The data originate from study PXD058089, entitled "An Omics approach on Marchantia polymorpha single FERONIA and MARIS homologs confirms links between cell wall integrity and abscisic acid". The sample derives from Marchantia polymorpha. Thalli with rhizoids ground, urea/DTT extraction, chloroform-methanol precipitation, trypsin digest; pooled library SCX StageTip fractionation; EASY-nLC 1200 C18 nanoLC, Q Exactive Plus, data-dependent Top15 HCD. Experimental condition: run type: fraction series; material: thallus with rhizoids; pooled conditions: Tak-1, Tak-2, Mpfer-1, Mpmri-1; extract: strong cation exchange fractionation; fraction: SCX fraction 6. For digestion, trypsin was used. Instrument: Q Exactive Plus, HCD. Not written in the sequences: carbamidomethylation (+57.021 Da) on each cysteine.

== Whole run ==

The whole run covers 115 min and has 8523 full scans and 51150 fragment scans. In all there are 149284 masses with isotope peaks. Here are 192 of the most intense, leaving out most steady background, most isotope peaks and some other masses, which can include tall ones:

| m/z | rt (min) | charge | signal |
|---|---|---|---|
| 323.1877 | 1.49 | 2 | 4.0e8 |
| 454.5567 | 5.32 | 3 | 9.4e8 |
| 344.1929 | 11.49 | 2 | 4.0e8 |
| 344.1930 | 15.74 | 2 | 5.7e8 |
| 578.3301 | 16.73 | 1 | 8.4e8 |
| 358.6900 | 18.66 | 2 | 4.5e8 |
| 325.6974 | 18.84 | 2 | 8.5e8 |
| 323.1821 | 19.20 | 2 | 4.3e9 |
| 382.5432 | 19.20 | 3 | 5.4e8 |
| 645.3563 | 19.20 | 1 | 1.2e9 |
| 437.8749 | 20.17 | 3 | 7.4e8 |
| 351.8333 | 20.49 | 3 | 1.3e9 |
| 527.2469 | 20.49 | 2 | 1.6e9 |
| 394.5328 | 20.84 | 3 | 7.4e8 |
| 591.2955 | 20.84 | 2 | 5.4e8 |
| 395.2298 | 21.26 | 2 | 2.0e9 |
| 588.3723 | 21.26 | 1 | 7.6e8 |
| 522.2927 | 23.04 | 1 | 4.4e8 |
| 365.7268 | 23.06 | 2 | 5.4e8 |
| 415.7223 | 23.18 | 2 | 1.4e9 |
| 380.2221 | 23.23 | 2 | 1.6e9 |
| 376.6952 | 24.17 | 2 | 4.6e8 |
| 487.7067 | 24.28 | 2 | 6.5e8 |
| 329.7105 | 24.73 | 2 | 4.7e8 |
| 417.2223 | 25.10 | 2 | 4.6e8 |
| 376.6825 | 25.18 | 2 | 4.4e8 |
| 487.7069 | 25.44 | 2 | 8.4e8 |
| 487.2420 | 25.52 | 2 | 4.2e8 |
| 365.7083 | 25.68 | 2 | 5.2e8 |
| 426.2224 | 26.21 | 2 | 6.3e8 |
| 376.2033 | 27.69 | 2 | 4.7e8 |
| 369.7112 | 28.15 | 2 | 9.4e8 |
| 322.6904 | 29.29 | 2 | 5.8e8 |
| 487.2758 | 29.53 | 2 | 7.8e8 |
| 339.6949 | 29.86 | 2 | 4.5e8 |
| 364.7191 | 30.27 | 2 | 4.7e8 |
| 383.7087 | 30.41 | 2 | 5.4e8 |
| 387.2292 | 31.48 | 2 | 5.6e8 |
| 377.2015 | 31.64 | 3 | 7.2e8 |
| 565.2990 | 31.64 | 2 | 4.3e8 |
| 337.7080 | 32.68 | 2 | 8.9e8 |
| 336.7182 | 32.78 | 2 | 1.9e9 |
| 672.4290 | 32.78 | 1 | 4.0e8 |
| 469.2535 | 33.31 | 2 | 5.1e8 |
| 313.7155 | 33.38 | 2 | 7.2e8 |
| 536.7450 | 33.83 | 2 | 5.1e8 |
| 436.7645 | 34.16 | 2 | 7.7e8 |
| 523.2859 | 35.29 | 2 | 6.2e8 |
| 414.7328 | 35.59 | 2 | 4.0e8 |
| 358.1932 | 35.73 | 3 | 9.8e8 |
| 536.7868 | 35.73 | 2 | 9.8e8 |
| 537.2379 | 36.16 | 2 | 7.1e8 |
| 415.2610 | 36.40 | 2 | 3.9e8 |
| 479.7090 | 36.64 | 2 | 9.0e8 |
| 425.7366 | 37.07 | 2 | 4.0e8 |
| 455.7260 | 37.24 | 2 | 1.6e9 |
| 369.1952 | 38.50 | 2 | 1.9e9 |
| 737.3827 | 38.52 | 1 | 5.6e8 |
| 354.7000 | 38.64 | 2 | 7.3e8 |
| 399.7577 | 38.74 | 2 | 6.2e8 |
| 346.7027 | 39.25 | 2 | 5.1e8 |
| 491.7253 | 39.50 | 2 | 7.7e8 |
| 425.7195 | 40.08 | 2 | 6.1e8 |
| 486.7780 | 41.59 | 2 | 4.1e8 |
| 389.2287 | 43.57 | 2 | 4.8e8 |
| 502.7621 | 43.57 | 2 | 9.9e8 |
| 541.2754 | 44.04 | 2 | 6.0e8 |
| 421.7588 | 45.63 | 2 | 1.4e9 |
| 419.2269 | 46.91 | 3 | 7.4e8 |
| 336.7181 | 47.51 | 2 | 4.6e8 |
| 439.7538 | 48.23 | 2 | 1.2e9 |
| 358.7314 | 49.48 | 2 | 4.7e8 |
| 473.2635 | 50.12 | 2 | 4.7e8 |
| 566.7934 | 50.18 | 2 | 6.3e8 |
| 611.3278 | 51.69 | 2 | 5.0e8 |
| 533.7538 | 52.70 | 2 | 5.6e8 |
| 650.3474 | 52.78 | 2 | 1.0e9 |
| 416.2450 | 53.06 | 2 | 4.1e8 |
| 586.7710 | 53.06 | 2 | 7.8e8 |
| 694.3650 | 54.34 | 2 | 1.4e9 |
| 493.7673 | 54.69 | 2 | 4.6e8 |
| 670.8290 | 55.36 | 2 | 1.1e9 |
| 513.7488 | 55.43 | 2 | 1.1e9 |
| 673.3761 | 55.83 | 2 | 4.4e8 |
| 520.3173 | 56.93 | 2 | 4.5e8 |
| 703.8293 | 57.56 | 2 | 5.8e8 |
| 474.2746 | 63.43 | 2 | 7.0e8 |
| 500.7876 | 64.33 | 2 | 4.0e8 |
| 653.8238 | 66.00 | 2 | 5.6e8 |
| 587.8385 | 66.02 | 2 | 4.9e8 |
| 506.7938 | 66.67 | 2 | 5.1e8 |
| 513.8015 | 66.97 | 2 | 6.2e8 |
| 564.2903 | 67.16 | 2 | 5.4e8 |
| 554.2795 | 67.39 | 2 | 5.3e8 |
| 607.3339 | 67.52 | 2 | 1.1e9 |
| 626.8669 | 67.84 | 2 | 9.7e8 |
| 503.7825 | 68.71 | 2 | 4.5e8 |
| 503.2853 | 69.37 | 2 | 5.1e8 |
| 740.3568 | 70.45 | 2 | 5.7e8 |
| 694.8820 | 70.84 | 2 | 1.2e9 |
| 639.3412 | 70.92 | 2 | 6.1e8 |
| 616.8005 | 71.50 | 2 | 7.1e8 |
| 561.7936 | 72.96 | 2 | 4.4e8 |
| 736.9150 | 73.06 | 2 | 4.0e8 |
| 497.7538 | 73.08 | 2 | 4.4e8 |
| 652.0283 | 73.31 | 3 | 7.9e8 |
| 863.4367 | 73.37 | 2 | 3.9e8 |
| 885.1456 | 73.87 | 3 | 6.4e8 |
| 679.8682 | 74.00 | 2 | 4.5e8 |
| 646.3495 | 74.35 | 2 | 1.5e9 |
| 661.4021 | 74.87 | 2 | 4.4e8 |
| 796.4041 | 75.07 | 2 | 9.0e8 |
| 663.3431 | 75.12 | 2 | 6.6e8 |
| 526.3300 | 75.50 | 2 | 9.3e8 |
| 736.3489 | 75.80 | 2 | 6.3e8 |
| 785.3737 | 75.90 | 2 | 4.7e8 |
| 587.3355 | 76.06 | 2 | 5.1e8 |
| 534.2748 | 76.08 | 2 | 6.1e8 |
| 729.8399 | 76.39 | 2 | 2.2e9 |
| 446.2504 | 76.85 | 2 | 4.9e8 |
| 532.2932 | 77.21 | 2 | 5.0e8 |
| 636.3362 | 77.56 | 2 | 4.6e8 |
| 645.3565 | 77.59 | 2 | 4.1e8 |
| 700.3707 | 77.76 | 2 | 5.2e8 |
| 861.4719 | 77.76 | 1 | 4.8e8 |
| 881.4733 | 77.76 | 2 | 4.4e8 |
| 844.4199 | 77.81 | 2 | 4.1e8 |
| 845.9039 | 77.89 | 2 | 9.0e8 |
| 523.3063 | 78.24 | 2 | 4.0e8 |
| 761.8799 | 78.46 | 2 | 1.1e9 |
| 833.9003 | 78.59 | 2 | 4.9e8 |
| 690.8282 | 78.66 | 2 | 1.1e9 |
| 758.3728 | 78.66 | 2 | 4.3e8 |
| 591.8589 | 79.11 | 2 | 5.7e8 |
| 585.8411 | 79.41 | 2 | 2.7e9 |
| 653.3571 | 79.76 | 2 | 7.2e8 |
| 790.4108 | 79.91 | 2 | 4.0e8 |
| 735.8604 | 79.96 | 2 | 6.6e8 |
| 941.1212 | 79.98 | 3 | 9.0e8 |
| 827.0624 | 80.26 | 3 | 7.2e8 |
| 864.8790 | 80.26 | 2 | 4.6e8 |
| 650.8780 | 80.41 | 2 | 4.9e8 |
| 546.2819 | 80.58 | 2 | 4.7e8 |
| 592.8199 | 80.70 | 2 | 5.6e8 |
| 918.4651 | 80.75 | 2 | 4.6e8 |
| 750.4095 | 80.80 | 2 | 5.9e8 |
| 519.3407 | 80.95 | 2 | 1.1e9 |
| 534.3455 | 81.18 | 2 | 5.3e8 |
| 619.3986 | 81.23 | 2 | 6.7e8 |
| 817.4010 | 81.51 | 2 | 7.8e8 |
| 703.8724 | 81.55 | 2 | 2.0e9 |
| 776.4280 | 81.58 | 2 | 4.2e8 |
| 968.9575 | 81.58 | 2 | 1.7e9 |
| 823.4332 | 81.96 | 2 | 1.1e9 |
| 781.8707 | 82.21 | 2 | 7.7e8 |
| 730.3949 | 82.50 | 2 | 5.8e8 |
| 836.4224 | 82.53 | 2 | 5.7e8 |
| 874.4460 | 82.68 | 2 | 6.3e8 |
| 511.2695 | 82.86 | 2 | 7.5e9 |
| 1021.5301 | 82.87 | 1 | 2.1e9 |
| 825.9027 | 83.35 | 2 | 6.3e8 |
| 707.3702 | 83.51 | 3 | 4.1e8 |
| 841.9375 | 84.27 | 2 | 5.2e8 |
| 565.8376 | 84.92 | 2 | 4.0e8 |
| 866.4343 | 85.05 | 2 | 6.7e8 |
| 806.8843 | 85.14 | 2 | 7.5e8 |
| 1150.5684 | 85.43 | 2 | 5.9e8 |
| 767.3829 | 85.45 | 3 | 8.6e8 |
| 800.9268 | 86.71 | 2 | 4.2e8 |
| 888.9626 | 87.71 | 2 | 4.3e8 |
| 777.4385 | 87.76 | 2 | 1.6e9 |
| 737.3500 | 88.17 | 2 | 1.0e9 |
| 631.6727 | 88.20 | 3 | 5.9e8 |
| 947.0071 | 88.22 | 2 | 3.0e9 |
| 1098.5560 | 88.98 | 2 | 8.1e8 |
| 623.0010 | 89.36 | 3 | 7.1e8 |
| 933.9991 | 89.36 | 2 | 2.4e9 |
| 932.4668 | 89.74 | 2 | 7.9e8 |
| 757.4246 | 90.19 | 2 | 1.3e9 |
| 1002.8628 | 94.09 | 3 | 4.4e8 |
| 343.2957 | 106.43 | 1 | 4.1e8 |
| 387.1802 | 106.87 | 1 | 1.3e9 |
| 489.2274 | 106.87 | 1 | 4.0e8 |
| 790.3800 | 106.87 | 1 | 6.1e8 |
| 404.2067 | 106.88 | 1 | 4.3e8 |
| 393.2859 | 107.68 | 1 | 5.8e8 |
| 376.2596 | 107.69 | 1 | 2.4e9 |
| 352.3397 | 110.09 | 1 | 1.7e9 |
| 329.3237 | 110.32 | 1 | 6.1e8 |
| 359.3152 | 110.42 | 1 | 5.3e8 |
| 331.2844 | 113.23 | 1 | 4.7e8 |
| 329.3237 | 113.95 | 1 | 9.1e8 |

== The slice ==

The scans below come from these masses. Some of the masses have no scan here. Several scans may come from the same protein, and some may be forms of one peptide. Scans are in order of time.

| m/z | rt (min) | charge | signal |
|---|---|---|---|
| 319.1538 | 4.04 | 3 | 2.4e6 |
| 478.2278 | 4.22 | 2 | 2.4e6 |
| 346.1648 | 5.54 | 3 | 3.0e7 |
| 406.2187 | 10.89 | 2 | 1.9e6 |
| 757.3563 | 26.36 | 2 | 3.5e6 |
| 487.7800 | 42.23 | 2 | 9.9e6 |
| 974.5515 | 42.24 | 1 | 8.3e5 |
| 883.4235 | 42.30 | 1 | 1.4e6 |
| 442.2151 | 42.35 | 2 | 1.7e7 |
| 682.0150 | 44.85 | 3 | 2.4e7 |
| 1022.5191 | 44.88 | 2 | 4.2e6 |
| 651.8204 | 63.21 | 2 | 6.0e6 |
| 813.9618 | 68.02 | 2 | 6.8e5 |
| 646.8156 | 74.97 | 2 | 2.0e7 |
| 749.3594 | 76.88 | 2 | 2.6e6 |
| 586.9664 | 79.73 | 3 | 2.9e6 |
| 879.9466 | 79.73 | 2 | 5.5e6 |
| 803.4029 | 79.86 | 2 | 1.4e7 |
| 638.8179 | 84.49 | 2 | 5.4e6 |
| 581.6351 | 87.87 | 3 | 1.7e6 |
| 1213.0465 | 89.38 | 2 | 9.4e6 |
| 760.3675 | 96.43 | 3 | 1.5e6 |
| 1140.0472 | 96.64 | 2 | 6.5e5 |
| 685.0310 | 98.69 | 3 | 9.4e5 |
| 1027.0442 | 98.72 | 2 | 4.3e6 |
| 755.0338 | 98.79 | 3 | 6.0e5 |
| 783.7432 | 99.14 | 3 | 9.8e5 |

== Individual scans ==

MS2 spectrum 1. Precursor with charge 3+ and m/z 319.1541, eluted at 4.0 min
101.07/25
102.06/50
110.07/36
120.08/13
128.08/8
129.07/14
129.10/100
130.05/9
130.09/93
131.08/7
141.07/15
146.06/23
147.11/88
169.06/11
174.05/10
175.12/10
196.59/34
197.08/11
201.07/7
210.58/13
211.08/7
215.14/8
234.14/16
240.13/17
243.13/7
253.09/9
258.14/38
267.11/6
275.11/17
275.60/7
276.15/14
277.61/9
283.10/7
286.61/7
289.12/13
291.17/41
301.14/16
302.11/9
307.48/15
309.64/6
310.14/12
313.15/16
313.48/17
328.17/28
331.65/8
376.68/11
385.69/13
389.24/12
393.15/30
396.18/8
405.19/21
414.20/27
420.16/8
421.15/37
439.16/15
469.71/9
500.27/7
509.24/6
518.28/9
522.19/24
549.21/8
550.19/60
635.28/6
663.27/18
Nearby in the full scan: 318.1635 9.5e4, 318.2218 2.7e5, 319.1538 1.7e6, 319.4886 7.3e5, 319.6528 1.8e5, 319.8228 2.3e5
Interpretation: QGDHELEK 99%
From: CHCH domain-containing protein (AXG93_2490s1440, A0A176W6K6)
Fragment assignments:
a1	101.07
E immonium	102.06
H immonium	110.07
y1-H2O	129.10
y1-NH3	130.09
y1	147.11
b2-NH3	169.06
b4-H2O(2+)	210.58
b4-NH3(2+)	211.08
int EL-CO	215.14
int EL	243.13
int DH	253.09
y2-H2O	258.14
int HE	267.11
b5-H2O(2+)	275.11
b5-NH3(2+)	275.60
y2	276.15
b3-H2O	283.10
precursor-H2O(3+)	313.15
precursor-NH3(3+)	313.48
y5(2+)	328.17
b6-H2O(2+)	331.65
y6-H2O(2+)	376.68
y6(2+)	385.69
y3	389.24
y7-H2O(2+)	405.19
y7(2+)	414.20
b4-H2O	420.16
b4-NH3	421.15
int GDHE	439.16
y4-H2O	500.27
int HELE	509.24
y4	518.28
b5-H2O	549.21
b5-NH3	550.19
b6-NH3	663.27

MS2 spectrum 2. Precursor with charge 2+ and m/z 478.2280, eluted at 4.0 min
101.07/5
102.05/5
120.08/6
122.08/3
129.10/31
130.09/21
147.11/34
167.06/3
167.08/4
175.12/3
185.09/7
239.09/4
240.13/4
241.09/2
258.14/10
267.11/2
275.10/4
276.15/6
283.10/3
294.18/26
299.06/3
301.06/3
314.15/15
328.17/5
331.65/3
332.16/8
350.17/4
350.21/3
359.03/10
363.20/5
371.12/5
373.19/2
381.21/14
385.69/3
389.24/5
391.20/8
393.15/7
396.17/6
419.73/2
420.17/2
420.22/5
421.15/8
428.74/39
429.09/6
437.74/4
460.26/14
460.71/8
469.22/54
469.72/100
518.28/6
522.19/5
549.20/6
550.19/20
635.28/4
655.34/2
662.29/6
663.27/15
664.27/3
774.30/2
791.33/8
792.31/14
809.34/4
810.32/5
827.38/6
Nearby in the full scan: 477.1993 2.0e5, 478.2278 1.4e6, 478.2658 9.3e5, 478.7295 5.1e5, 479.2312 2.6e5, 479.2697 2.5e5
The same neutral mass as scan 1, in a different charge state and at about the same time. The peaks in common include scan 1's y1, y2, y3, y4, y5(2+) and y6(2+).
Interpretation: QGDHELEK 99%
From: CHCH domain-containing protein (AXG93_2490s1440, A0A176W6K6)
Fragment assignments:
a1	101.07
E immonium	102.05
y1-H2O	129.10
y1-NH3	130.09
y1	147.11
y2-H2O	258.14
int HE	267.11
b5-H2O(2+)	275.10
y2	276.15
b3-H2O	283.10
y5(2+)	328.17
b6-H2O(2+)	331.65
y6(2+)	385.69
y3	389.24
b7-H2O(2+)	396.17
b4-H2O	420.17
b4-NH3	421.15
precursor-H2O(2+)	469.22
precursor-NH3(2+)	469.72
y4	518.28
b5-H2O	549.20
b5-NH3	550.19
y5	655.34
b6-H2O	662.29
b6-NH3	663.27
b7-H2O	791.33
b7-NH3	792.31
b7	809.34
y7	827.38

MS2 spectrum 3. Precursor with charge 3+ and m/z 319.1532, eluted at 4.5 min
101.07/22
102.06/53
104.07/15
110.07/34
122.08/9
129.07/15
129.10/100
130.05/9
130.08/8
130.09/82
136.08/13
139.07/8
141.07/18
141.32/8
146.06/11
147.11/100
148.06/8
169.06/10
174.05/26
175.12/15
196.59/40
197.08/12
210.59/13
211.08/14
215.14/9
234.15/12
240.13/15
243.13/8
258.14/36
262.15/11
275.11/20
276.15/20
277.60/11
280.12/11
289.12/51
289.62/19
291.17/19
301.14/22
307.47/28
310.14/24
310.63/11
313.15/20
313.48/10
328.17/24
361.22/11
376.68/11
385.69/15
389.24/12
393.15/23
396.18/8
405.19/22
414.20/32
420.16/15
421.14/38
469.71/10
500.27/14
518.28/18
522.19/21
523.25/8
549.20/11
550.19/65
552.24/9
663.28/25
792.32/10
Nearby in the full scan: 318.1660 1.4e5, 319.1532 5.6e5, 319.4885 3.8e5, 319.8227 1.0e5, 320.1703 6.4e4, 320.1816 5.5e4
The same precursor as scan 1. Recurring here: scan 1's y1, y2, y3, y4, y5(2+), y6(2+) and y7(2+).
Interpretation: QGDHELEK 99%
From: CHCH domain-containing protein (AXG93_2490s1440, A0A176W6K6)
Fragment assignments:
a1	101.07
E immonium	102.06
H immonium	110.07
y1-H2O	129.10
y1-NH3	130.09
y1	147.11
b2-NH3	169.06
b4-H2O(2+)	210.59
b4-NH3(2+)	211.08
int EL-CO	215.14
int EL	243.13
y2-H2O	258.14
b5-H2O(2+)	275.11
y2	276.15
precursor-H2O(3+)	313.15
precursor-NH3(3+)	313.48
y5(2+)	328.17
y6-H2O(2+)	376.68
y6(2+)	385.69
y3	389.24
y7-H2O(2+)	405.19
y7(2+)	414.20
b4-H2O	420.16
b4-NH3	421.14
y4-H2O	500.27
y4	518.28
b5-H2O	549.20
b5-NH3	550.19
b6-NH3	663.28
b7-NH3	792.32

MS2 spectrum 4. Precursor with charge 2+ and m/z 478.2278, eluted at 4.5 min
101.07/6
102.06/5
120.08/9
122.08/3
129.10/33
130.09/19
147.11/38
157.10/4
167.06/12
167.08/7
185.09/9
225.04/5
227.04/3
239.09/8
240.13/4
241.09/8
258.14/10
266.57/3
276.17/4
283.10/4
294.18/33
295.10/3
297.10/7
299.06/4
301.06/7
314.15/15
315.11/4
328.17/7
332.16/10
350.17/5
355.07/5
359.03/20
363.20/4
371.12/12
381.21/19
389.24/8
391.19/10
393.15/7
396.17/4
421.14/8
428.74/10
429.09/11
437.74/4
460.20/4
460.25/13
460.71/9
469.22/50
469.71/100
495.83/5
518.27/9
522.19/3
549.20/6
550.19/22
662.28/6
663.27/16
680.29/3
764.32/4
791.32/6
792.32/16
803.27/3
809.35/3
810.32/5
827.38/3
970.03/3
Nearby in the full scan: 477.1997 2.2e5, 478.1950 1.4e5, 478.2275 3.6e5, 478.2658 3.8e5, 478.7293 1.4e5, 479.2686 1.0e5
The same precursor as scan 2. Recurring here: scan 2's b7, y1, y3, y4, y5(2+) and y7.
Interpretation: QGDHELEK 99%
From: CHCH domain-containing protein (AXG93_2490s1440, A0A176W6K6)
Fragment assignments:
a1	101.07
E immonium	102.06
y1-H2O	129.10
y1-NH3	130.09
y1	147.11
y2-H2O	258.14
b3-H2O	283.10
y5(2+)	328.17
y3	389.24
b7-H2O(2+)	396.17
b4-NH3	421.14
precursor-H2O(2+)	469.22
precursor-NH3(2+)	469.71
y4	518.27
b5-H2O	549.20
b5-NH3	550.19
b6-H2O	662.28
b6-NH3	663.27
b6	680.29
b7-H2O	791.32
b7-NH3	792.32
b7	809.35
y7	827.38

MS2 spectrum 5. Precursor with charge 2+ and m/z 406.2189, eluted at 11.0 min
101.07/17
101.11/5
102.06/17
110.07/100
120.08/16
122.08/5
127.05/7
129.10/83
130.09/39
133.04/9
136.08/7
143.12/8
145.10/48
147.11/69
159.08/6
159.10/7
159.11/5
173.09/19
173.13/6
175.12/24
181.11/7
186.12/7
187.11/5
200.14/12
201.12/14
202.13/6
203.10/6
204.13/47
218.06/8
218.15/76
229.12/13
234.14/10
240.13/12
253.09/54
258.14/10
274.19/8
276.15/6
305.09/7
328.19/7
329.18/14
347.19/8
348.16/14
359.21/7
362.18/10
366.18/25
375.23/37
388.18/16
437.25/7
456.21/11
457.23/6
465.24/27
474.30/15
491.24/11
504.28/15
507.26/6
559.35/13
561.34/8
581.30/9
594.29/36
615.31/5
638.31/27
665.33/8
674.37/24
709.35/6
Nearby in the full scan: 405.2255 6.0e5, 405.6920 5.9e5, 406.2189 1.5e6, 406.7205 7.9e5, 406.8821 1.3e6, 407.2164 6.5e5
Interpretation: HDLVEAK 99%
From: TOG domain-containing protein (AXG93_1440s1130, A0A176W1X6)
Fragment assignments:
K immonium	101.11
E immonium	102.06
H immonium	110.07
y1-H2O	129.10
y1-NH3	130.09
y1	147.11
y2-H2O	200.14
y2-NH3	201.12
y2	218.15
int DL	229.12
b2	253.09
int DLV	328.19
y3-H2O	329.18
y3	347.19
b3-H2O	348.16
b3	366.18
a4	437.25
int DLVE	457.23
b4	465.24
y5	559.35
b5	594.29
b6	665.33
y6	674.37

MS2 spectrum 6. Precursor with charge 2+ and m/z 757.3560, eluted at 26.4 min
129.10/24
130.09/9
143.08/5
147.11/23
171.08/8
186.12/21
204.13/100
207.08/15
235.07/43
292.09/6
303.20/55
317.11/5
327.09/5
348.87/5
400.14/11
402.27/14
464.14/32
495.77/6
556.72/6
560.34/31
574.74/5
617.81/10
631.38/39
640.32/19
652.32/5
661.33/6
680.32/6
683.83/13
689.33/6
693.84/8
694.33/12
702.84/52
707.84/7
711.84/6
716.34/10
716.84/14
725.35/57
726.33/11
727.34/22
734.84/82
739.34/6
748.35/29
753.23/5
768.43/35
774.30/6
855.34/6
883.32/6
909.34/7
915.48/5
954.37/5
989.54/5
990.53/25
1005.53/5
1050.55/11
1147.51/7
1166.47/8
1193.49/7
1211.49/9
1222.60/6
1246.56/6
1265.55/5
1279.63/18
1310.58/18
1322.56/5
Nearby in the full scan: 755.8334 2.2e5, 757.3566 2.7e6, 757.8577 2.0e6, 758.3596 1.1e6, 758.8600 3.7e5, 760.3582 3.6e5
Interpretation: SM(+15.99)ECISLVGM(+15.99)AVGK 90%
From: TOG domain-containing protein (AXG93_1440s1130, A0A176W1X6)
Fragment assignments:
y1-H2O	129.10
y1-NH3	130.09
y1	147.11
b2-CH4SO	171.08
y2-H2O	186.12
y2	204.13
a2	207.08
b2	235.07
y3	303.20
y12(2+)	640.32
precursor-CH4SO(2+)	725.35
precursor-H2O(2+)	748.35
b11-CH4SO	1147.51
b11-H2O	1193.49
y12	1279.63
b12	1310.58

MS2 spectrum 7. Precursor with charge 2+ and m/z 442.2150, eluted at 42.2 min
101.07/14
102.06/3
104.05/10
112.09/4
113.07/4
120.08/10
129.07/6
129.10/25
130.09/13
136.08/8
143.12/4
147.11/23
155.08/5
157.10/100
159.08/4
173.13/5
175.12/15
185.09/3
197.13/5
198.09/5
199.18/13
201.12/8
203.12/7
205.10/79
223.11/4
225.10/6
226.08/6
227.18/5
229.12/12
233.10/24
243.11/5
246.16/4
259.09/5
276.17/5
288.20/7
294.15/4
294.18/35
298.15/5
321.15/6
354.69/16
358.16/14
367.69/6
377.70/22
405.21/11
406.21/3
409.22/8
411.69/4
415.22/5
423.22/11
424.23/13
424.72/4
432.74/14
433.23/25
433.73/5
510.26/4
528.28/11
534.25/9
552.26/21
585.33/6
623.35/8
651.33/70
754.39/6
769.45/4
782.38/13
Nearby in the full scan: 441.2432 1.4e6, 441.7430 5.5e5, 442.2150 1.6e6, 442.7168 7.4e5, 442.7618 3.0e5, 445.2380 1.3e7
Interpretation: TMVEEFK 99%
From: TOG domain-containing protein (AXG93_1440s1130, A0A176W1X6)
Fragment assignments:
E immonium	102.06
M immonium	104.05
F immonium	120.08
y1-H2O	129.10
y1-NH3	130.09
y1	147.11
int VE-CO	201.12
a2	205.10
int VE	229.12
b2	233.10
int EE	259.09
y2-H2O	276.17
y2	294.18
int VEE	358.16
y3-H2O	405.21
y3	423.22
y4-H2O	534.25
y4	552.26
y5	651.33
y6	782.38

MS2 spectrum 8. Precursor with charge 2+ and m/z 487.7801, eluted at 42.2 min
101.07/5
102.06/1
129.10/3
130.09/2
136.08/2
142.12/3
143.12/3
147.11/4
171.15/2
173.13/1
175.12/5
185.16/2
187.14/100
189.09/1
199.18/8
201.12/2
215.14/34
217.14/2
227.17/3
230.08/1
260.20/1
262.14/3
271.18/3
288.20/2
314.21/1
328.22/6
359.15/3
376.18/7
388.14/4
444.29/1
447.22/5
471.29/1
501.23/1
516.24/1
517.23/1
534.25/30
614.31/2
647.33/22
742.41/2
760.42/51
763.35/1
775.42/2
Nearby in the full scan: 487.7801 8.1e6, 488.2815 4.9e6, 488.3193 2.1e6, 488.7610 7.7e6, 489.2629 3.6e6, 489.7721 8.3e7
Interpretation: TILISANDK 99%
From: TOG domain-containing protein (AXG93_1440s1130, A0A176W1X6)
Fragment assignments:
y1-H2O	129.10
y1-NH3	130.09
y1	147.11
int IS-CO	173.13
a2	187.14
int IL-CO	199.18
int IS	201.12
b2	215.14
int IL	227.17
int ND	230.08
y2	262.14
int LIS	314.21
b3	328.22
y3-NH3	359.15
y3	376.18
int SAND	388.14
y4	447.22
y5-H2O	516.24
y5-NH3	517.23
y5	534.25
y6	647.33
y7-H2O	742.41
y7	760.42

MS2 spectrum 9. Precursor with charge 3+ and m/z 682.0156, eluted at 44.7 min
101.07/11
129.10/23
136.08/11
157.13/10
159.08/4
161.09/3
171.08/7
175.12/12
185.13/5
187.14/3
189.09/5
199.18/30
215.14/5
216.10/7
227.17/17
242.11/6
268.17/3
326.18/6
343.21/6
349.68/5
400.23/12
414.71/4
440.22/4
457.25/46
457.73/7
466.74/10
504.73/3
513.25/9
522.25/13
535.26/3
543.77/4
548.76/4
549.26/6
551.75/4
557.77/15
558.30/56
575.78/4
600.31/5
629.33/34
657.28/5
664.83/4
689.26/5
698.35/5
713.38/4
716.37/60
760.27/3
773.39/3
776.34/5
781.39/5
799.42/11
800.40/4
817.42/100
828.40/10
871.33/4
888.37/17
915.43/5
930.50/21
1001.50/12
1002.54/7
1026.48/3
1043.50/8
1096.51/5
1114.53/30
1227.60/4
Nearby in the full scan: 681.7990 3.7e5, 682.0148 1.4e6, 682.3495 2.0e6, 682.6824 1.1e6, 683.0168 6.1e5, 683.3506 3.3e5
Interpretation: IIKDDQDSQAITSATGGPAR 99%
From: CHCH domain-containing protein (AXG93_2490s1440, A0A176W6K6)
Fragment assignments:
Q immonium	101.07
int AI-CO	157.13
int SA	159.08
int TS-CO	161.09
int TS-H2O	171.08
y1	175.12
int AI	185.13
int IT-CO	187.14
int TS	189.09
a2	199.18
int IT	215.14
int SQ	216.10
b2	227.17
y3-NH3	326.18
y3	343.21
y8-H2O(2+)	349.68
y4	400.23
b7(2+)	414.71
y5-NH3	440.22
y5	457.25
b9-H2O(2+)	513.25
b9(2+)	522.25
b10-H2O(2+)	548.76
b10-NH3(2+)	549.26
b10(2+)	557.77
y6	558.30
y13-NH3(2+)	600.31
y7	629.33
b12(2+)	664.83
y8-H2O	698.35
b6	713.38
y8	716.37
y9	817.42
b7	828.40
b8	915.43
y10	930.50
b9-NH3	1026.48
b9	1043.50
b10-H2O	1096.51
b10	1114.53

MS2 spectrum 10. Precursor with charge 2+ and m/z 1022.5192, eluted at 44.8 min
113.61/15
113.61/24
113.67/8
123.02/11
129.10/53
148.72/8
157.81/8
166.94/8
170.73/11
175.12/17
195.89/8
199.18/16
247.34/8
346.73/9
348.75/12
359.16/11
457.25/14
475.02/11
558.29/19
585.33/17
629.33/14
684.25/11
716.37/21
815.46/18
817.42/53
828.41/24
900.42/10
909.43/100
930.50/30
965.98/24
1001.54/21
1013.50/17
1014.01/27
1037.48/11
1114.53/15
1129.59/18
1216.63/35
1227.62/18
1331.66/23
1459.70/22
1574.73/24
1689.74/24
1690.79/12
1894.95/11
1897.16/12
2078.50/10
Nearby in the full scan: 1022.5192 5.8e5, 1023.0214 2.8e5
The same neutral mass as scan 9, at another charge and at about the same time. Recurring here: scan 9's b10, y1, y5, y6, y7, y8, y9 and y10.
Interpretation: IIKDDQDSQAITSATGGPAR 99%
From: CHCH domain-containing protein (AXG93_2490s1440, A0A176W6K6)
Fragment assignments:
y1	175.12
a2	199.18
int KDD	359.16
y5	457.25
y6	558.29
b5	585.33
y7	629.33
y8	716.37
y9	817.42
b7	828.41
y18-H2O(2+)	900.42
y18(2+)	909.43
y10	930.50
y19(2+)	965.98
y11	1001.54
precursor-H2O(2+)	1013.50
precursor-NH3(2+)	1014.01
b10	1114.53
y12	1129.59
y13	1216.63
b11	1227.62
y14	1331.66
y15	1459.70
y16	1574.73
y17	1689.74

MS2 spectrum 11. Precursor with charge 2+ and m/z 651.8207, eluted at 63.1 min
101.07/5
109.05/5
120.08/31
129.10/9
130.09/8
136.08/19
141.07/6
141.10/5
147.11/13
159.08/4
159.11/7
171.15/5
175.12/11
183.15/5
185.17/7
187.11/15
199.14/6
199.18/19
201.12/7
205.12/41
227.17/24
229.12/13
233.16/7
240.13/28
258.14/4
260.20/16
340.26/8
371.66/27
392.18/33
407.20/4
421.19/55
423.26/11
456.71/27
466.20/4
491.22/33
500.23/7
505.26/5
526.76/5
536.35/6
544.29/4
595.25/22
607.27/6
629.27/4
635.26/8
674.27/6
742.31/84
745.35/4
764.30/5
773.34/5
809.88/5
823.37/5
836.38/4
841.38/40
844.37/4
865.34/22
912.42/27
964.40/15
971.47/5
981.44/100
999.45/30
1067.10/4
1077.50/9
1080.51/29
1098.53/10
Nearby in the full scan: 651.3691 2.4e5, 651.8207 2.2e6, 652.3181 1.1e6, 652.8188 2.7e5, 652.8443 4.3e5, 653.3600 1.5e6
Interpretation: HAQEEFVASVVS 99%
From: CHCH domain-containing protein (AXG93_2490s1440, A0A176W6K6)
Fragment assignments:
Q immonium	101.07
F immonium	120.08
int AS-H2O	141.07
int AS	159.08
int VV-CO	171.15
y2-H2O	187.11
int VV	199.14
y2	205.12
int VAS-H2O	240.13
int VAS	258.14
b6(2+)	371.66
b7(2+)	421.19
b8(2+)	456.71
b4	466.20
b9-H2O(2+)	491.22
b9(2+)	500.23
b5	595.25
b6	742.31
b7-H2O	823.37
b7	841.38
b8	912.42
b9-H2O	981.44
b9	999.45
y10-NH3	1077.50
b10-H2O	1080.51

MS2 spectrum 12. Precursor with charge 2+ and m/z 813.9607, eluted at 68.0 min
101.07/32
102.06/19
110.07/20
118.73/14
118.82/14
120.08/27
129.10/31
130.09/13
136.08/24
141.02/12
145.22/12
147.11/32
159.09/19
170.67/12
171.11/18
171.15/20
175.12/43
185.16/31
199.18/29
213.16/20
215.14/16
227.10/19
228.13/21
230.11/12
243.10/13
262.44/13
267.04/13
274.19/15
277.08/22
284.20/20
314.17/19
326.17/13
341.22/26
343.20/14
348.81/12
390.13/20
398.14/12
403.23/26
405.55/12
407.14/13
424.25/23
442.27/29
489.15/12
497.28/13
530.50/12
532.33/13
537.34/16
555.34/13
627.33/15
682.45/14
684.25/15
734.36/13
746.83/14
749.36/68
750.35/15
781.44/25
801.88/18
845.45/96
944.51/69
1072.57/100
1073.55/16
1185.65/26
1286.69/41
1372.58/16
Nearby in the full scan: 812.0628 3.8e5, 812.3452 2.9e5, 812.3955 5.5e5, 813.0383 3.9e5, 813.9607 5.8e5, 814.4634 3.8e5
Interpretation: LVQTLQVSQQVEVR 99%
From: TOG domain-containing protein (AXG93_1440s1130, A0A176W1X6)
Fragment assignments:
Q immonium	101.07
E immonium	102.06
y1	175.12
a2	185.16
b2	213.16
y2	274.19
b3	341.22
int QTL	343.20
y3	403.23
b4-H2O	424.25
b4	442.27
b5-H2O	537.34
y7	845.45
y8	944.51
y9	1072.57
y10	1185.65
y11	1286.69

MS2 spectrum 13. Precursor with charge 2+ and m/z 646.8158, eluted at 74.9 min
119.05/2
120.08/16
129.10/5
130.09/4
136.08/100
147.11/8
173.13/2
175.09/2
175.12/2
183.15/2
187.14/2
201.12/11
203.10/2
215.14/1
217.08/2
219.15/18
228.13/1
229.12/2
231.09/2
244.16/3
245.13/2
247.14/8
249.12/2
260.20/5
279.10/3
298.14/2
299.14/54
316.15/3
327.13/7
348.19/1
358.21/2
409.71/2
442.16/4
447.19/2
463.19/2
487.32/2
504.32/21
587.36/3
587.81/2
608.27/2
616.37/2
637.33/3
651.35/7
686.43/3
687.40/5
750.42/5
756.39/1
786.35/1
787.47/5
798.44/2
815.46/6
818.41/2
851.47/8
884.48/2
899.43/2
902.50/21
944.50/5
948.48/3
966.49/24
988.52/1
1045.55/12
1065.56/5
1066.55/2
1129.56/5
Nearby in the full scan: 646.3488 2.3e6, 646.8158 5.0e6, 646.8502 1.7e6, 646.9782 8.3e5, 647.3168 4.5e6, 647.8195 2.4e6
Interpretation: YYDTVM(+15.99)PFLK 99%
From: TOG domain-containing protein (AXG93_1440s1130, A0A176W1X6)
Fragment assignments:
F immonium	120.08
y1-H2O	129.10
y1-NH3	130.09
Y immonium	136.08
y1	147.11
int TV-CO	173.13
int TV	201.12
int DT	217.08
int PF	245.13
y2	260.20
int YD	279.10
int DTV-H2O	298.14
a2	299.14
int DTV	316.15
b2	327.13
int PFL	358.21
b3	442.16
int DTVM(+15.99)	463.19
y4	504.32
y5-CH4SO	587.36
y5	651.35
y6-CH4SO	686.43
y6	750.42
y7-CH4SO	787.47
y7	851.47
y8-CH4SO	902.50
y8-H2O	948.48
y8	966.49
y9-CH4SO	1065.56
y9	1129.56
Probable second peptide in the scan: VFTEQAENLLK [z=2] - b2 247.14, b3 348.19, y4 487.32, y5 616.37, y6 687.40, y7 815.46, y8 944.50, y9 1045.55

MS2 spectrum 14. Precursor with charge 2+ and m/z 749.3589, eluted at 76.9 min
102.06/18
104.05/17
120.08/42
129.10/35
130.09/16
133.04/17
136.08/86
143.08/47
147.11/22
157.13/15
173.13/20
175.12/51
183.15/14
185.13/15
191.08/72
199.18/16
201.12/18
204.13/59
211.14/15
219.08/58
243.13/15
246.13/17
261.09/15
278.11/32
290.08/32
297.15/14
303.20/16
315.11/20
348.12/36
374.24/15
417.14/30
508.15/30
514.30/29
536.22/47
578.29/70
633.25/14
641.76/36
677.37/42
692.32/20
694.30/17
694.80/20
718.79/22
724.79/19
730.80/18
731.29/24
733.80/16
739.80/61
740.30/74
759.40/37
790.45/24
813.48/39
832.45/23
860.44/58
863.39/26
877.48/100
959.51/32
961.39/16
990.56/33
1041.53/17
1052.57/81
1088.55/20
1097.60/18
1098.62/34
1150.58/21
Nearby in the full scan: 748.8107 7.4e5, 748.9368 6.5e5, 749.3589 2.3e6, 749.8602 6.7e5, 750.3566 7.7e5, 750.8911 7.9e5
Relative to scan 6, the neutral mass is about 15.99 Da lighter. The peaks in common include scan 6's y1, y2 and y3. Shifted by that mass: scan 6's b2 to 219.08.
Interpretation: SMECISLVGM(+15.99)AVGK 99%
From: TOG domain-containing protein (AXG93_1440s1130, A0A176W1X6)
Fragment assignments:
E immonium	102.06
M immonium	104.05
y1-H2O	129.10
y1-NH3	130.09
C(cam) immonium	133.04
y1	147.11
a2	191.08
y2	204.13
b2	219.08
y3	303.20
b3	348.12
y4	374.24
b4	508.15
y6-CH4SO	514.30
y6	578.29
y7	677.37
y8	790.45
y9-CH4SO	813.48
y9	877.48
y10	990.56
y11	1150.58

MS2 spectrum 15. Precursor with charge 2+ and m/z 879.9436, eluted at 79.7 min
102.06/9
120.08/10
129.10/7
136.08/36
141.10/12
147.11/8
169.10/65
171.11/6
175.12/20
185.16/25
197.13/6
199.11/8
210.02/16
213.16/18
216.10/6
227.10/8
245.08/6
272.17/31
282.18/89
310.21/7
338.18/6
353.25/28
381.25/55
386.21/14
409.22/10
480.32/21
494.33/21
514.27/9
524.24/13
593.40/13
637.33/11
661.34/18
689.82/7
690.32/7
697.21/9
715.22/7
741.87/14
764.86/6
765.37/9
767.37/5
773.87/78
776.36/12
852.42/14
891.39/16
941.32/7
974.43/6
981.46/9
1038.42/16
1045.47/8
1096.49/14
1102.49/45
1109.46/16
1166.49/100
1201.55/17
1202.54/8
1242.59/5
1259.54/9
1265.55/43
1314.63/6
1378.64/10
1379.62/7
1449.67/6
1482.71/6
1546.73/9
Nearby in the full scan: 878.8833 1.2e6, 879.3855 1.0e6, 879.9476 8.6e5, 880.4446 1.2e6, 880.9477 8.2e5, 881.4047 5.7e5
Interpretation: VLPALVGAM(+15.99)DDFQNPR 99%
From: TOG domain-containing protein (AXG93_1440s1130, A0A176W1X6)
Fragment assignments:
F immonium	120.08
int PA-CO	141.10
int PA	169.10
y1	175.12
a2	185.16
b2	213.16
y2	272.17
int LPA	282.18
b3	310.21
a4	353.25
b4	381.25
y3	386.21
b5	494.33
y4	514.27
b6	593.40
y5	661.34
y12(2+)	689.82
y12(2+) iso1	690.32
y14-CH4SO(2+)	741.87
y14-H2O(2+)	764.86
y14(2+)	773.87
y6	776.36
y7	891.39
y8-CH4SO	974.43
y8	1038.42
y9-CH4SO	1045.47
y10-CH4SO	1102.49
y9	1109.46
y10	1166.49
y11-CH4SO	1201.55
y11	1265.55
y12	1378.64
y13	1449.67
y14	1546.73

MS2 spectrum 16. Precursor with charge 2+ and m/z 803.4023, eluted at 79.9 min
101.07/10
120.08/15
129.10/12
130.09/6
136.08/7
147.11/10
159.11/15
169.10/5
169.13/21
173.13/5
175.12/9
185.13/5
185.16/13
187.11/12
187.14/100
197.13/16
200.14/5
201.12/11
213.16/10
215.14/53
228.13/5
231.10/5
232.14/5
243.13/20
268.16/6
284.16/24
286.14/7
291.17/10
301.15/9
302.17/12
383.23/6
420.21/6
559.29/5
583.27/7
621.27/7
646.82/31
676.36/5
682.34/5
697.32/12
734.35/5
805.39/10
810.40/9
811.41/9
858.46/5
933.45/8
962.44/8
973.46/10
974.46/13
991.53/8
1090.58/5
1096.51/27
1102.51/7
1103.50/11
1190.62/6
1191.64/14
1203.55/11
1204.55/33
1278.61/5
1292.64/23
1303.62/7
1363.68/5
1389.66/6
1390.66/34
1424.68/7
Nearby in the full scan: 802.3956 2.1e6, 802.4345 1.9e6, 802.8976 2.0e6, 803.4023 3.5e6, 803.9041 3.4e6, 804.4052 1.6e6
Interpretation: ELAPVYQAIEESEK 99%
From: CHCH domain-containing protein (AXG93_2490s1440, A0A176W6K6)
Fragment assignments:
Q immonium	101.07
y1-H2O	129.10
y1-NH3	130.09
Y immonium	136.08
y1	147.11
a2	215.14
b2	243.13
int APV	268.16
int PVYQA	559.29
y5	621.27
y11(2+)	646.82
y12(2+)	682.34
y6	734.35
y7	805.39
y8	933.45
y9	1096.51
y11	1292.64
y12	1363.68

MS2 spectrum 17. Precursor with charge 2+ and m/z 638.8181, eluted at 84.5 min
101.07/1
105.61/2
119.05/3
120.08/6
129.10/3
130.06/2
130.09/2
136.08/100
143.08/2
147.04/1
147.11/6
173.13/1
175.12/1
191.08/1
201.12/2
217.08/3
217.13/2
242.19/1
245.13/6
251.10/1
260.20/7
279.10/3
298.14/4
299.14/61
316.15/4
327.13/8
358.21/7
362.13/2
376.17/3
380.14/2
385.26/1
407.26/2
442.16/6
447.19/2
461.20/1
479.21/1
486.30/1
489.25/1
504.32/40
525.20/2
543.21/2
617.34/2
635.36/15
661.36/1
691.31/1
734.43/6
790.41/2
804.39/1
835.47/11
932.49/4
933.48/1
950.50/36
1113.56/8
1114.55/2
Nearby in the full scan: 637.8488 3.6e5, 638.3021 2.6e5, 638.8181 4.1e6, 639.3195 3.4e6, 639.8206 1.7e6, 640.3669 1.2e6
Relative to scan 13, the neutral mass is about 16.00 Da lighter. Shared peaks include that scan's b2, b3, y1, y2 and y4. Shifted by that mass: that scan's y5 to 635.36, y6 to 734.43, y7 to 835.47, y8 to 950.50, y9 to 1113.56.
Interpretation: YYDTVMPFLK 99%
From: TOG domain-containing protein (AXG93_1440s1130, A0A176W1X6)
Fragment assignments:
F immonium	120.08
y1-H2O	129.10
y1-NH3	130.09
Y immonium	136.08
y1	147.11
int TV-CO	173.13
int TV	201.12
int DT	217.08
int PF-CO	217.13
y2-H2O	242.19
int PF	245.13
int YD-CO	251.10
y2	260.20
int YD	279.10
int DTV-H2O	298.14
a2	299.14
int DTV	316.15
b2	327.13
int PFL	358.21
int YDT-H2O	362.13
int MPF	376.17
int YDT	380.14
y3	407.26
b3	442.16
int DTVM	447.19
int YDTV	479.21
y4-H2O	486.30
int MPFL	489.25
y4	504.32
b4-H2O	525.20
b4	543.21
y5	635.36
y6	734.43
y7	835.47
y8-H2O	932.49
y8-NH3	933.48
y8	950.50
y9	1113.56

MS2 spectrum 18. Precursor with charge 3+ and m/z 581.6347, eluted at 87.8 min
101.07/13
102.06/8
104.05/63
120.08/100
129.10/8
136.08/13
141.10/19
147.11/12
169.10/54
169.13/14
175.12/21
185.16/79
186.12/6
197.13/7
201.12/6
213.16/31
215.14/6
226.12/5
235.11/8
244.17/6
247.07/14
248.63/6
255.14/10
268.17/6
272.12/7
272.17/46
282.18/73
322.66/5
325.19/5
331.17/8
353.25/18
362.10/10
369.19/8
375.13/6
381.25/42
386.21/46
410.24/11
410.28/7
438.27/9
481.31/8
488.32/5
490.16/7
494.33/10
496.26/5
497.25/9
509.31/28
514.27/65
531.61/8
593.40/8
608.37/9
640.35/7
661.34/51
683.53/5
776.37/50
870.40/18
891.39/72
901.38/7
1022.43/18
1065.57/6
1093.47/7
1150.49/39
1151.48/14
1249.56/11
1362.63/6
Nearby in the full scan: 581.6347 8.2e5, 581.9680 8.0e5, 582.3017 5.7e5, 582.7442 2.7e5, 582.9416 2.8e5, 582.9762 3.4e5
Compared with scan 15, the neutral mass is about 15.99 Da lighter. The peaks in common include that scan's b6, y1, y2, y3, y4, y5, y6 and y7. Moved by the same mass: scan 15's y8 to 1022.43, y9 to 1093.47, y10 to 1150.49, y11 to 1249.56, y12 to 1362.63.
Interpretation: VLPALVGAMDDFQNPR 99%
From: TOG domain-containing protein (AXG93_1440s1130, A0A176W1X6)
Fragment assignments:
Q immonium	101.07
M immonium	104.05
F immonium	120.08
int PA-CO	141.10
int PA	169.10
y1	175.12
a2	185.16
b2	213.16
int MD	247.07
y2-NH3	255.14
y2	272.17
int LPA	282.18
y5-NH3(2+)	322.66
y5(2+)	331.17
a4	353.25
int MDD	362.10
y3-NH3	369.19
int GAMD	375.13
b4	381.25
y3	386.21
int PALVG	438.27
b5	494.33
y4-H2O	496.26
y4-NH3	497.25
int PALVGA	509.31
y4	514.27
b6	593.40
y5	661.34
y6	776.37
y7	891.39
y8	1022.43
y9	1093.47
y10	1150.49
y11	1249.56
y12	1362.63

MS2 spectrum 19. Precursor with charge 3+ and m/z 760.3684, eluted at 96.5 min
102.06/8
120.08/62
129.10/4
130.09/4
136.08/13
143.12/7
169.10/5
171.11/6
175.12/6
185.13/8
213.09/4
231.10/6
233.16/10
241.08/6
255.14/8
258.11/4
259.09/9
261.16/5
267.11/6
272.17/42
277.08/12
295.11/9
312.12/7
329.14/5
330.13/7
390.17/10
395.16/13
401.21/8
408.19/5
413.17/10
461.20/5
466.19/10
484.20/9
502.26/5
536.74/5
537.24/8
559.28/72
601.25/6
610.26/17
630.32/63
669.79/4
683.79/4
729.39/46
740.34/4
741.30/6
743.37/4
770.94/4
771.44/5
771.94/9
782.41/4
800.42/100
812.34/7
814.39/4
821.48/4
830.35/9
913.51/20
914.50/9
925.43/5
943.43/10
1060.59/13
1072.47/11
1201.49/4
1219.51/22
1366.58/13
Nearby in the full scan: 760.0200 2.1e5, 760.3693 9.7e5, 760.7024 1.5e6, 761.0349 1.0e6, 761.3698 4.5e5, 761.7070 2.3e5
Interpretation: EEATAQEALEM(+15.99)FIAVAGTEPR 99%
From: TOG domain-containing protein (AXG93_1440s1130, A0A176W1X6)
Fragment assignments:
a1	102.06
F immonium	120.08
int AV-CO	143.12
int AV	171.11
y1	175.12
int AL	185.13
a2	231.10
int FI-CO	233.16
b2-H2O	241.08
y2-NH3	255.14
int QE	258.11
b2	259.09
int FI	261.16
int M(+15.99)F-CO	267.11
y2	272.17
int EM(+15.99)	277.08
int M(+15.99)F	295.11
b3-H2O	312.12
int AQE	329.14
b3	330.13
int LEM(+15.99)	390.17
y3	401.21
int M(+15.99)FI	408.19
b4-H2O	413.17
int ALEM(+15.99)	461.20
b5-H2O	484.20
y4	502.26
int LEM(+15.99)F	537.24
y5	559.28
y6	630.32
y7	729.39
b7-H2O	741.30
y8-H2O	782.41
y8	800.42
b8-H2O	812.34
b8	830.35
y9	913.51
b9-H2O	925.43
b9	943.43
y10	1060.59
b10	1072.47
b11-H2O	1201.49
b11	1219.51
b12	1366.58

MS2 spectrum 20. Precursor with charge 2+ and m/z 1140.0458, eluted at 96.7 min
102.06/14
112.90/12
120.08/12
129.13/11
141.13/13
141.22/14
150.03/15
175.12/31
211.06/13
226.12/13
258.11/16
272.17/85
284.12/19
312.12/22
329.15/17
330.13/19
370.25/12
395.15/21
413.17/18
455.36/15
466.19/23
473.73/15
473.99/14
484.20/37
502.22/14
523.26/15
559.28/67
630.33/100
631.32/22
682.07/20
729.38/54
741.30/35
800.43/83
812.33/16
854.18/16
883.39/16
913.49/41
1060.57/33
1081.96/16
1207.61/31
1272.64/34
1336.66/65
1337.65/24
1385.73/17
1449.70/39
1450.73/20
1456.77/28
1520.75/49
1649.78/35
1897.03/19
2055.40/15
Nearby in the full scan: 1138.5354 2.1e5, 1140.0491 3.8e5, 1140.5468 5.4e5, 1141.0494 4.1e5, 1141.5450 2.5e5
The same neutral mass as scan 19, at another charge and at about the same time. Shared peaks include scan 19's y1, y2, y5, y6, y7, y8, y9 and y10.
Interpretation: EEATAQEALEM(+15.99)FIAVAGTEPR 99%
From: TOG domain-containing protein (AXG93_1440s1130, A0A176W1X6)
Fragment assignments:
a1	102.06
F immonium	120.08
y1	175.12
int QE	258.11
y2	272.17
b3-H2O	312.12
int AQE	329.15
b3	330.13
b4-H2O	413.17
b5-H2O	484.20
b5	502.22
y5	559.28
y6	630.33
y7	729.38
b7-H2O	741.30
y8	800.43
y9	913.49
y10	1060.57
y11	1207.61
y12	1336.66
y14-CH4SO	1456.77
b15	1649.78

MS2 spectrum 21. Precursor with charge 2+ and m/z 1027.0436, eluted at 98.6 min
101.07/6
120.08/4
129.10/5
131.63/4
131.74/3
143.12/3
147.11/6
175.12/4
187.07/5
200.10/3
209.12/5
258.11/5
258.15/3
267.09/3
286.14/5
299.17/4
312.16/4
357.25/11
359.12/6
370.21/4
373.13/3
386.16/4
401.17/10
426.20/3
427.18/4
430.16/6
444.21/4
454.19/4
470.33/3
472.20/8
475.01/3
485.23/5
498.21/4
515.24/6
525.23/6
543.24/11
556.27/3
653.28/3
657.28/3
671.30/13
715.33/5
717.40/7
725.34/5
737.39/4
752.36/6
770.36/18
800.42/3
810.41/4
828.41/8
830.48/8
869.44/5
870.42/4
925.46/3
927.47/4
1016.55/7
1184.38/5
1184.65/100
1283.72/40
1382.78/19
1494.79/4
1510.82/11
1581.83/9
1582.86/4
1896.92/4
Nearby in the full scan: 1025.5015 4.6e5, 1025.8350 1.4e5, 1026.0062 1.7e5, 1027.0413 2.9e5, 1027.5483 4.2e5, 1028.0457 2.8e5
Interpretation: DGIDAAQVVPAWLSCLPLK 99%
From: TOG domain-containing protein (AXG93_1440s1130, A0A176W1X6)
Fragment assignments:
Q immonium	101.07
y1-H2O	129.10
y1	147.11
int DA	187.07
int AQ	200.10
int DAA	258.11
a3	258.15
b3	286.14
int AQV	299.17
y3	357.25
int AAQV	370.21
int DAAQ	386.16
b4	401.17
a5	444.21
b5-H2O	454.19
y4	470.33
b5	472.20
a6	515.24
b6-H2O	525.23
b6	543.24
b7-H2O	653.28
b7	671.30
int PAWLSC	715.33
y6	717.40
b8-H2O	752.36
b8	770.36
y7	830.48
b9	869.44
y8	1016.55
y10	1184.65
y11	1283.72
y12	1382.78

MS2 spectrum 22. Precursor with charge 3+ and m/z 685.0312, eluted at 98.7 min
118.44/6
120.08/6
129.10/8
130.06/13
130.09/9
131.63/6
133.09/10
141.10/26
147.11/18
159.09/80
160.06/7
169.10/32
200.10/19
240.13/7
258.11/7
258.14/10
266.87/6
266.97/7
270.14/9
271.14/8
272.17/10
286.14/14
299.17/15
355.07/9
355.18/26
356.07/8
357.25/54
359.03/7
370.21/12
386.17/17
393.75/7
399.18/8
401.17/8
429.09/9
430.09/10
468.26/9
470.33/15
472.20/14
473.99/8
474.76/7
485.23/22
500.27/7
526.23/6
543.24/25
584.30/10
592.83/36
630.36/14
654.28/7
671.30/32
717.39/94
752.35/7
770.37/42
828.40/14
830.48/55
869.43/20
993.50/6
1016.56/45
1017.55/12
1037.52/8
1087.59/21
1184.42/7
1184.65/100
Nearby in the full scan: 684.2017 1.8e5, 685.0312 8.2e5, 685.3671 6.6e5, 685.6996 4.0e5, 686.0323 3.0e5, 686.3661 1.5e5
The same neutral mass as scan 21, at another charge and at about the same time. The peaks in common include scan 21's b9, y1, y3, y4, y6, y7, y8 and y10.
Interpretation: DGIDAAQVVPAWLSCLPLK 99%
From: TOG domain-containing protein (AXG93_1440s1130, A0A176W1X6)
Fragment assignments:
y1-H2O	129.10
y1-NH3	130.09
int PA-CO	141.10
y1	147.11
W immonium	159.09
int PA	169.10
int AQ	200.10
int DAA	258.11
a3	258.14
int AAQ	271.14
b3	286.14
int AQV	299.17
int PAW	355.18
y3	357.25
int AAQV	370.21
int DAAQ	386.17
b4	401.17
int PAWL	468.26
y4	470.33
b5	472.20
y8-NH3(2+)	500.27
b6	543.24
y10(2+)	592.83
y5	630.36
b7-NH3	654.28
b7	671.30
y6	717.39
b8-H2O	752.35
b8	770.37
y7	830.48
b9	869.43
y8	1016.56
b11	1037.52
y9	1087.59
y10	1184.65

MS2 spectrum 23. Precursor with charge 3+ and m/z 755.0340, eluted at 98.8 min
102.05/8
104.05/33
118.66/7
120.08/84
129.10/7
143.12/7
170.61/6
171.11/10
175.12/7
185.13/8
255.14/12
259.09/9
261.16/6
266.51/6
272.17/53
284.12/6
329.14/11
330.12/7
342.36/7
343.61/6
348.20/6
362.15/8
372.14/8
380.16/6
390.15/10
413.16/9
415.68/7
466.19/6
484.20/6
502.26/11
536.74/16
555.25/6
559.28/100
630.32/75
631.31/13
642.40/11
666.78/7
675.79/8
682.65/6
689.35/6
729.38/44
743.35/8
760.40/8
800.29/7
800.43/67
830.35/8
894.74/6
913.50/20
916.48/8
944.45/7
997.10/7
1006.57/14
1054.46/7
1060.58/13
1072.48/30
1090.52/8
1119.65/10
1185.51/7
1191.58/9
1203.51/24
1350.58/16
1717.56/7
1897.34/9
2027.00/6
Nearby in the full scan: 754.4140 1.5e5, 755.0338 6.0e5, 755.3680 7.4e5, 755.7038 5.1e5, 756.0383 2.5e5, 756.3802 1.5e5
Against scan 20, the neutral mass is about 16.00 Da lighter. Shared peaks include that scan's y1, y2, y5, y6, y7, y8, y9 and y10.
Interpretation: EEATAQEALEMFIAVAGTEPR 99%
From: TOG domain-containing protein (AXG93_1440s1130, A0A176W1X6)
Fragment assignments:
a1	102.05
M immonium	104.05
F immonium	120.08
int AV-CO	143.12
int AV	171.11
y1	175.12
int AL	185.13
y2-NH3	255.14
b2	259.09
int FI	261.16
y2	272.17
int AQE	329.14
b3	330.12
b4-H2O	413.16
b5-H2O	484.20
y4	502.26
y5	559.28
y6	630.32
y7	729.38
y8	800.43
b8	830.35
y9	913.50
b10-H2O	1054.46
y10	1060.58
b10	1072.48
b11-H2O	1185.51
b11	1203.51
b12	1350.58

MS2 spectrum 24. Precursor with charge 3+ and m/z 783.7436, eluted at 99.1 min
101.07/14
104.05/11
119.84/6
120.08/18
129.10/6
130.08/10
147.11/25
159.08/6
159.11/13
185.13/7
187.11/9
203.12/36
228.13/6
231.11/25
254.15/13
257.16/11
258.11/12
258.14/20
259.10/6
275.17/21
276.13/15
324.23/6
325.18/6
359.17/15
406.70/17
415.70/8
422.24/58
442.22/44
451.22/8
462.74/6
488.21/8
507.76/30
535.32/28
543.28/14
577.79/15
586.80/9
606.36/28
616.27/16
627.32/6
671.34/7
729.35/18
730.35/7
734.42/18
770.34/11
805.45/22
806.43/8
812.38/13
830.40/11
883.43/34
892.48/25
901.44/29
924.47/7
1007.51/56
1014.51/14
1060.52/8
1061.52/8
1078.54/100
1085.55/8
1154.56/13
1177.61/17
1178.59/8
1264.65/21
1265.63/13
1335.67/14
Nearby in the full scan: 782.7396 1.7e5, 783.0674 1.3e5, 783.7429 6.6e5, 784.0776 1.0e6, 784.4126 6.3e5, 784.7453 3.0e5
Interpretation: MVQEGALTALASVADSAQALFQK 99%
From: TOG domain-containing protein (AXG93_1440s1130, A0A176W1X6)
Fragment assignments:
Q immonium	101.07
M immonium	104.05
F immonium	120.08
y1-H2O	129.10
y1-NH3	130.08
y1	147.11
int AS	159.08
int SV-CO	159.11
int AL	185.13
int SV	187.11
a2	203.12
int VQ	228.13
b2	231.11
y2-H2O	257.16
int QE	258.11
y2-NH3	258.14
y2	275.17
int FQ	276.13
b3	359.17
y3	422.24
b4	488.21
y4	535.32
y5	606.36
b6	616.27
b7	729.35
y6	734.42
y7	805.45
b8-H2O	812.38
b8	830.40
b9-H2O	883.43
y8	892.48
b9	901.44
y9	1007.51
b10	1014.51
y10-H2O	1060.52
y10-NH3	1061.52
y10	1078.54
b11	1085.55
y11	1177.61
y12	1264.65
y13	1335.67

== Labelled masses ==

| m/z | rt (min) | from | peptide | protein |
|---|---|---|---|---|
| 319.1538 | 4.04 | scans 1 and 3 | QGDHELEK | CHCH domain-containing protein (A0A176W6K6) |
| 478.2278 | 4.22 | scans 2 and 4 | QGDHELEK | CHCH domain-containing protein (A0A176W6K6) |
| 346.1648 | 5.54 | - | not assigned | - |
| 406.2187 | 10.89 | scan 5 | HDLVEAK | TOG domain-containing protein (A0A176W1X6) |
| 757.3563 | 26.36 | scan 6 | SM(+15.99)ECISLVGM(+15.99)AVGK | TOG domain-containing protein (A0A176W1X6) |
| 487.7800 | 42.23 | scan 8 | TILISANDK | TOG domain-containing protein (A0A176W1X6) |
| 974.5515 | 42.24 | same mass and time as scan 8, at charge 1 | TILISANDK | TOG domain-containing protein (A0A176W1X6) |
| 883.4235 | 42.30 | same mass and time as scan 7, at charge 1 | TMVEEFK | TOG domain-containing protein (A0A176W1X6) |
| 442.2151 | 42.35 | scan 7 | TMVEEFK | TOG domain-containing protein (A0A176W1X6) |
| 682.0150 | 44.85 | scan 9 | IIKDDQDSQAITSATGGPAR | CHCH domain-containing protein (A0A176W6K6) |
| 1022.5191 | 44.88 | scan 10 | IIKDDQDSQAITSATGGPAR | CHCH domain-containing protein (A0A176W6K6) |
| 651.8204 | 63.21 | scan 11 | HAQEEFVASVVS | CHCH domain-containing protein (A0A176W6K6) |
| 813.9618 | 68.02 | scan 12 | LVQTLQVSQQVEVR | TOG domain-containing protein (A0A176W1X6) |
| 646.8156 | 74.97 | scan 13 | YYDTVM(+15.99)PFLK | TOG domain-containing protein (A0A176W1X6) |
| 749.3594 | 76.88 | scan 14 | SMECISLVGM(+15.99)AVGK | TOG domain-containing protein (A0A176W1X6) |
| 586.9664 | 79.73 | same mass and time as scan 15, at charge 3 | VLPALVGAM(+15.99)DDFQNPR | TOG domain-containing protein (A0A176W1X6) |
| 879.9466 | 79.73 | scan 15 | VLPALVGAM(+15.99)DDFQNPR | TOG domain-containing protein (A0A176W1X6) |
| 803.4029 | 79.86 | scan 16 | ELAPVYQAIEESEK | CHCH domain-containing protein (A0A176W6K6) |
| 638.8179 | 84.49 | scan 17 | YYDTVMPFLK | TOG domain-containing protein (A0A176W1X6) |
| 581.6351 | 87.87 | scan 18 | VLPALVGAMDDFQNPR | TOG domain-containing protein (A0A176W1X6) |
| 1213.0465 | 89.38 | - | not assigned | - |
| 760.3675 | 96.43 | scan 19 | EEATAQEALEM(+15.99)FIAVAGTEPR | TOG domain-containing protein (A0A176W1X6) |
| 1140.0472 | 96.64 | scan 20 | EEATAQEALEM(+15.99)FIAVAGTEPR | TOG domain-containing protein (A0A176W1X6) |
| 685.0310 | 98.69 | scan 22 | DGIDAAQVVPAWLSCLPLK | TOG domain-containing protein (A0A176W1X6) |
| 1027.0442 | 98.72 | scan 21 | DGIDAAQVVPAWLSCLPLK | TOG domain-containing protein (A0A176W1X6) |
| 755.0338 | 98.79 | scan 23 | EEATAQEALEMFIAVAGTEPR | TOG domain-containing protein (A0A176W1X6) |
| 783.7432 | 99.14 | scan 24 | MVQEGALTALASVADSAQALFQK | TOG domain-containing protein (A0A176W1X6) |

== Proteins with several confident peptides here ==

- Scans 1, 2, 3, 4, 9, 10, 11 and 16: 4 peptides of CHCH domain-containing protein (AXG93_2490s1440, A0A176W6K6). These scans cover residues 46-65, 96-109, 117-124 and 180-191 of its 191 residues.
- Scans 5, 6, 7, 8, 12, 13, 14, 15, 17, 18, 19, 20, 21, 22, 23 and 24: 10 peptides of TOG domain-containing protein (AXG93_1440s1130, A0A176W1X6). These scans cover residues 62-75, 245-265, 462-477, 519-560, 569-582, 811-817 and 1004-1029 of its 1120 residues.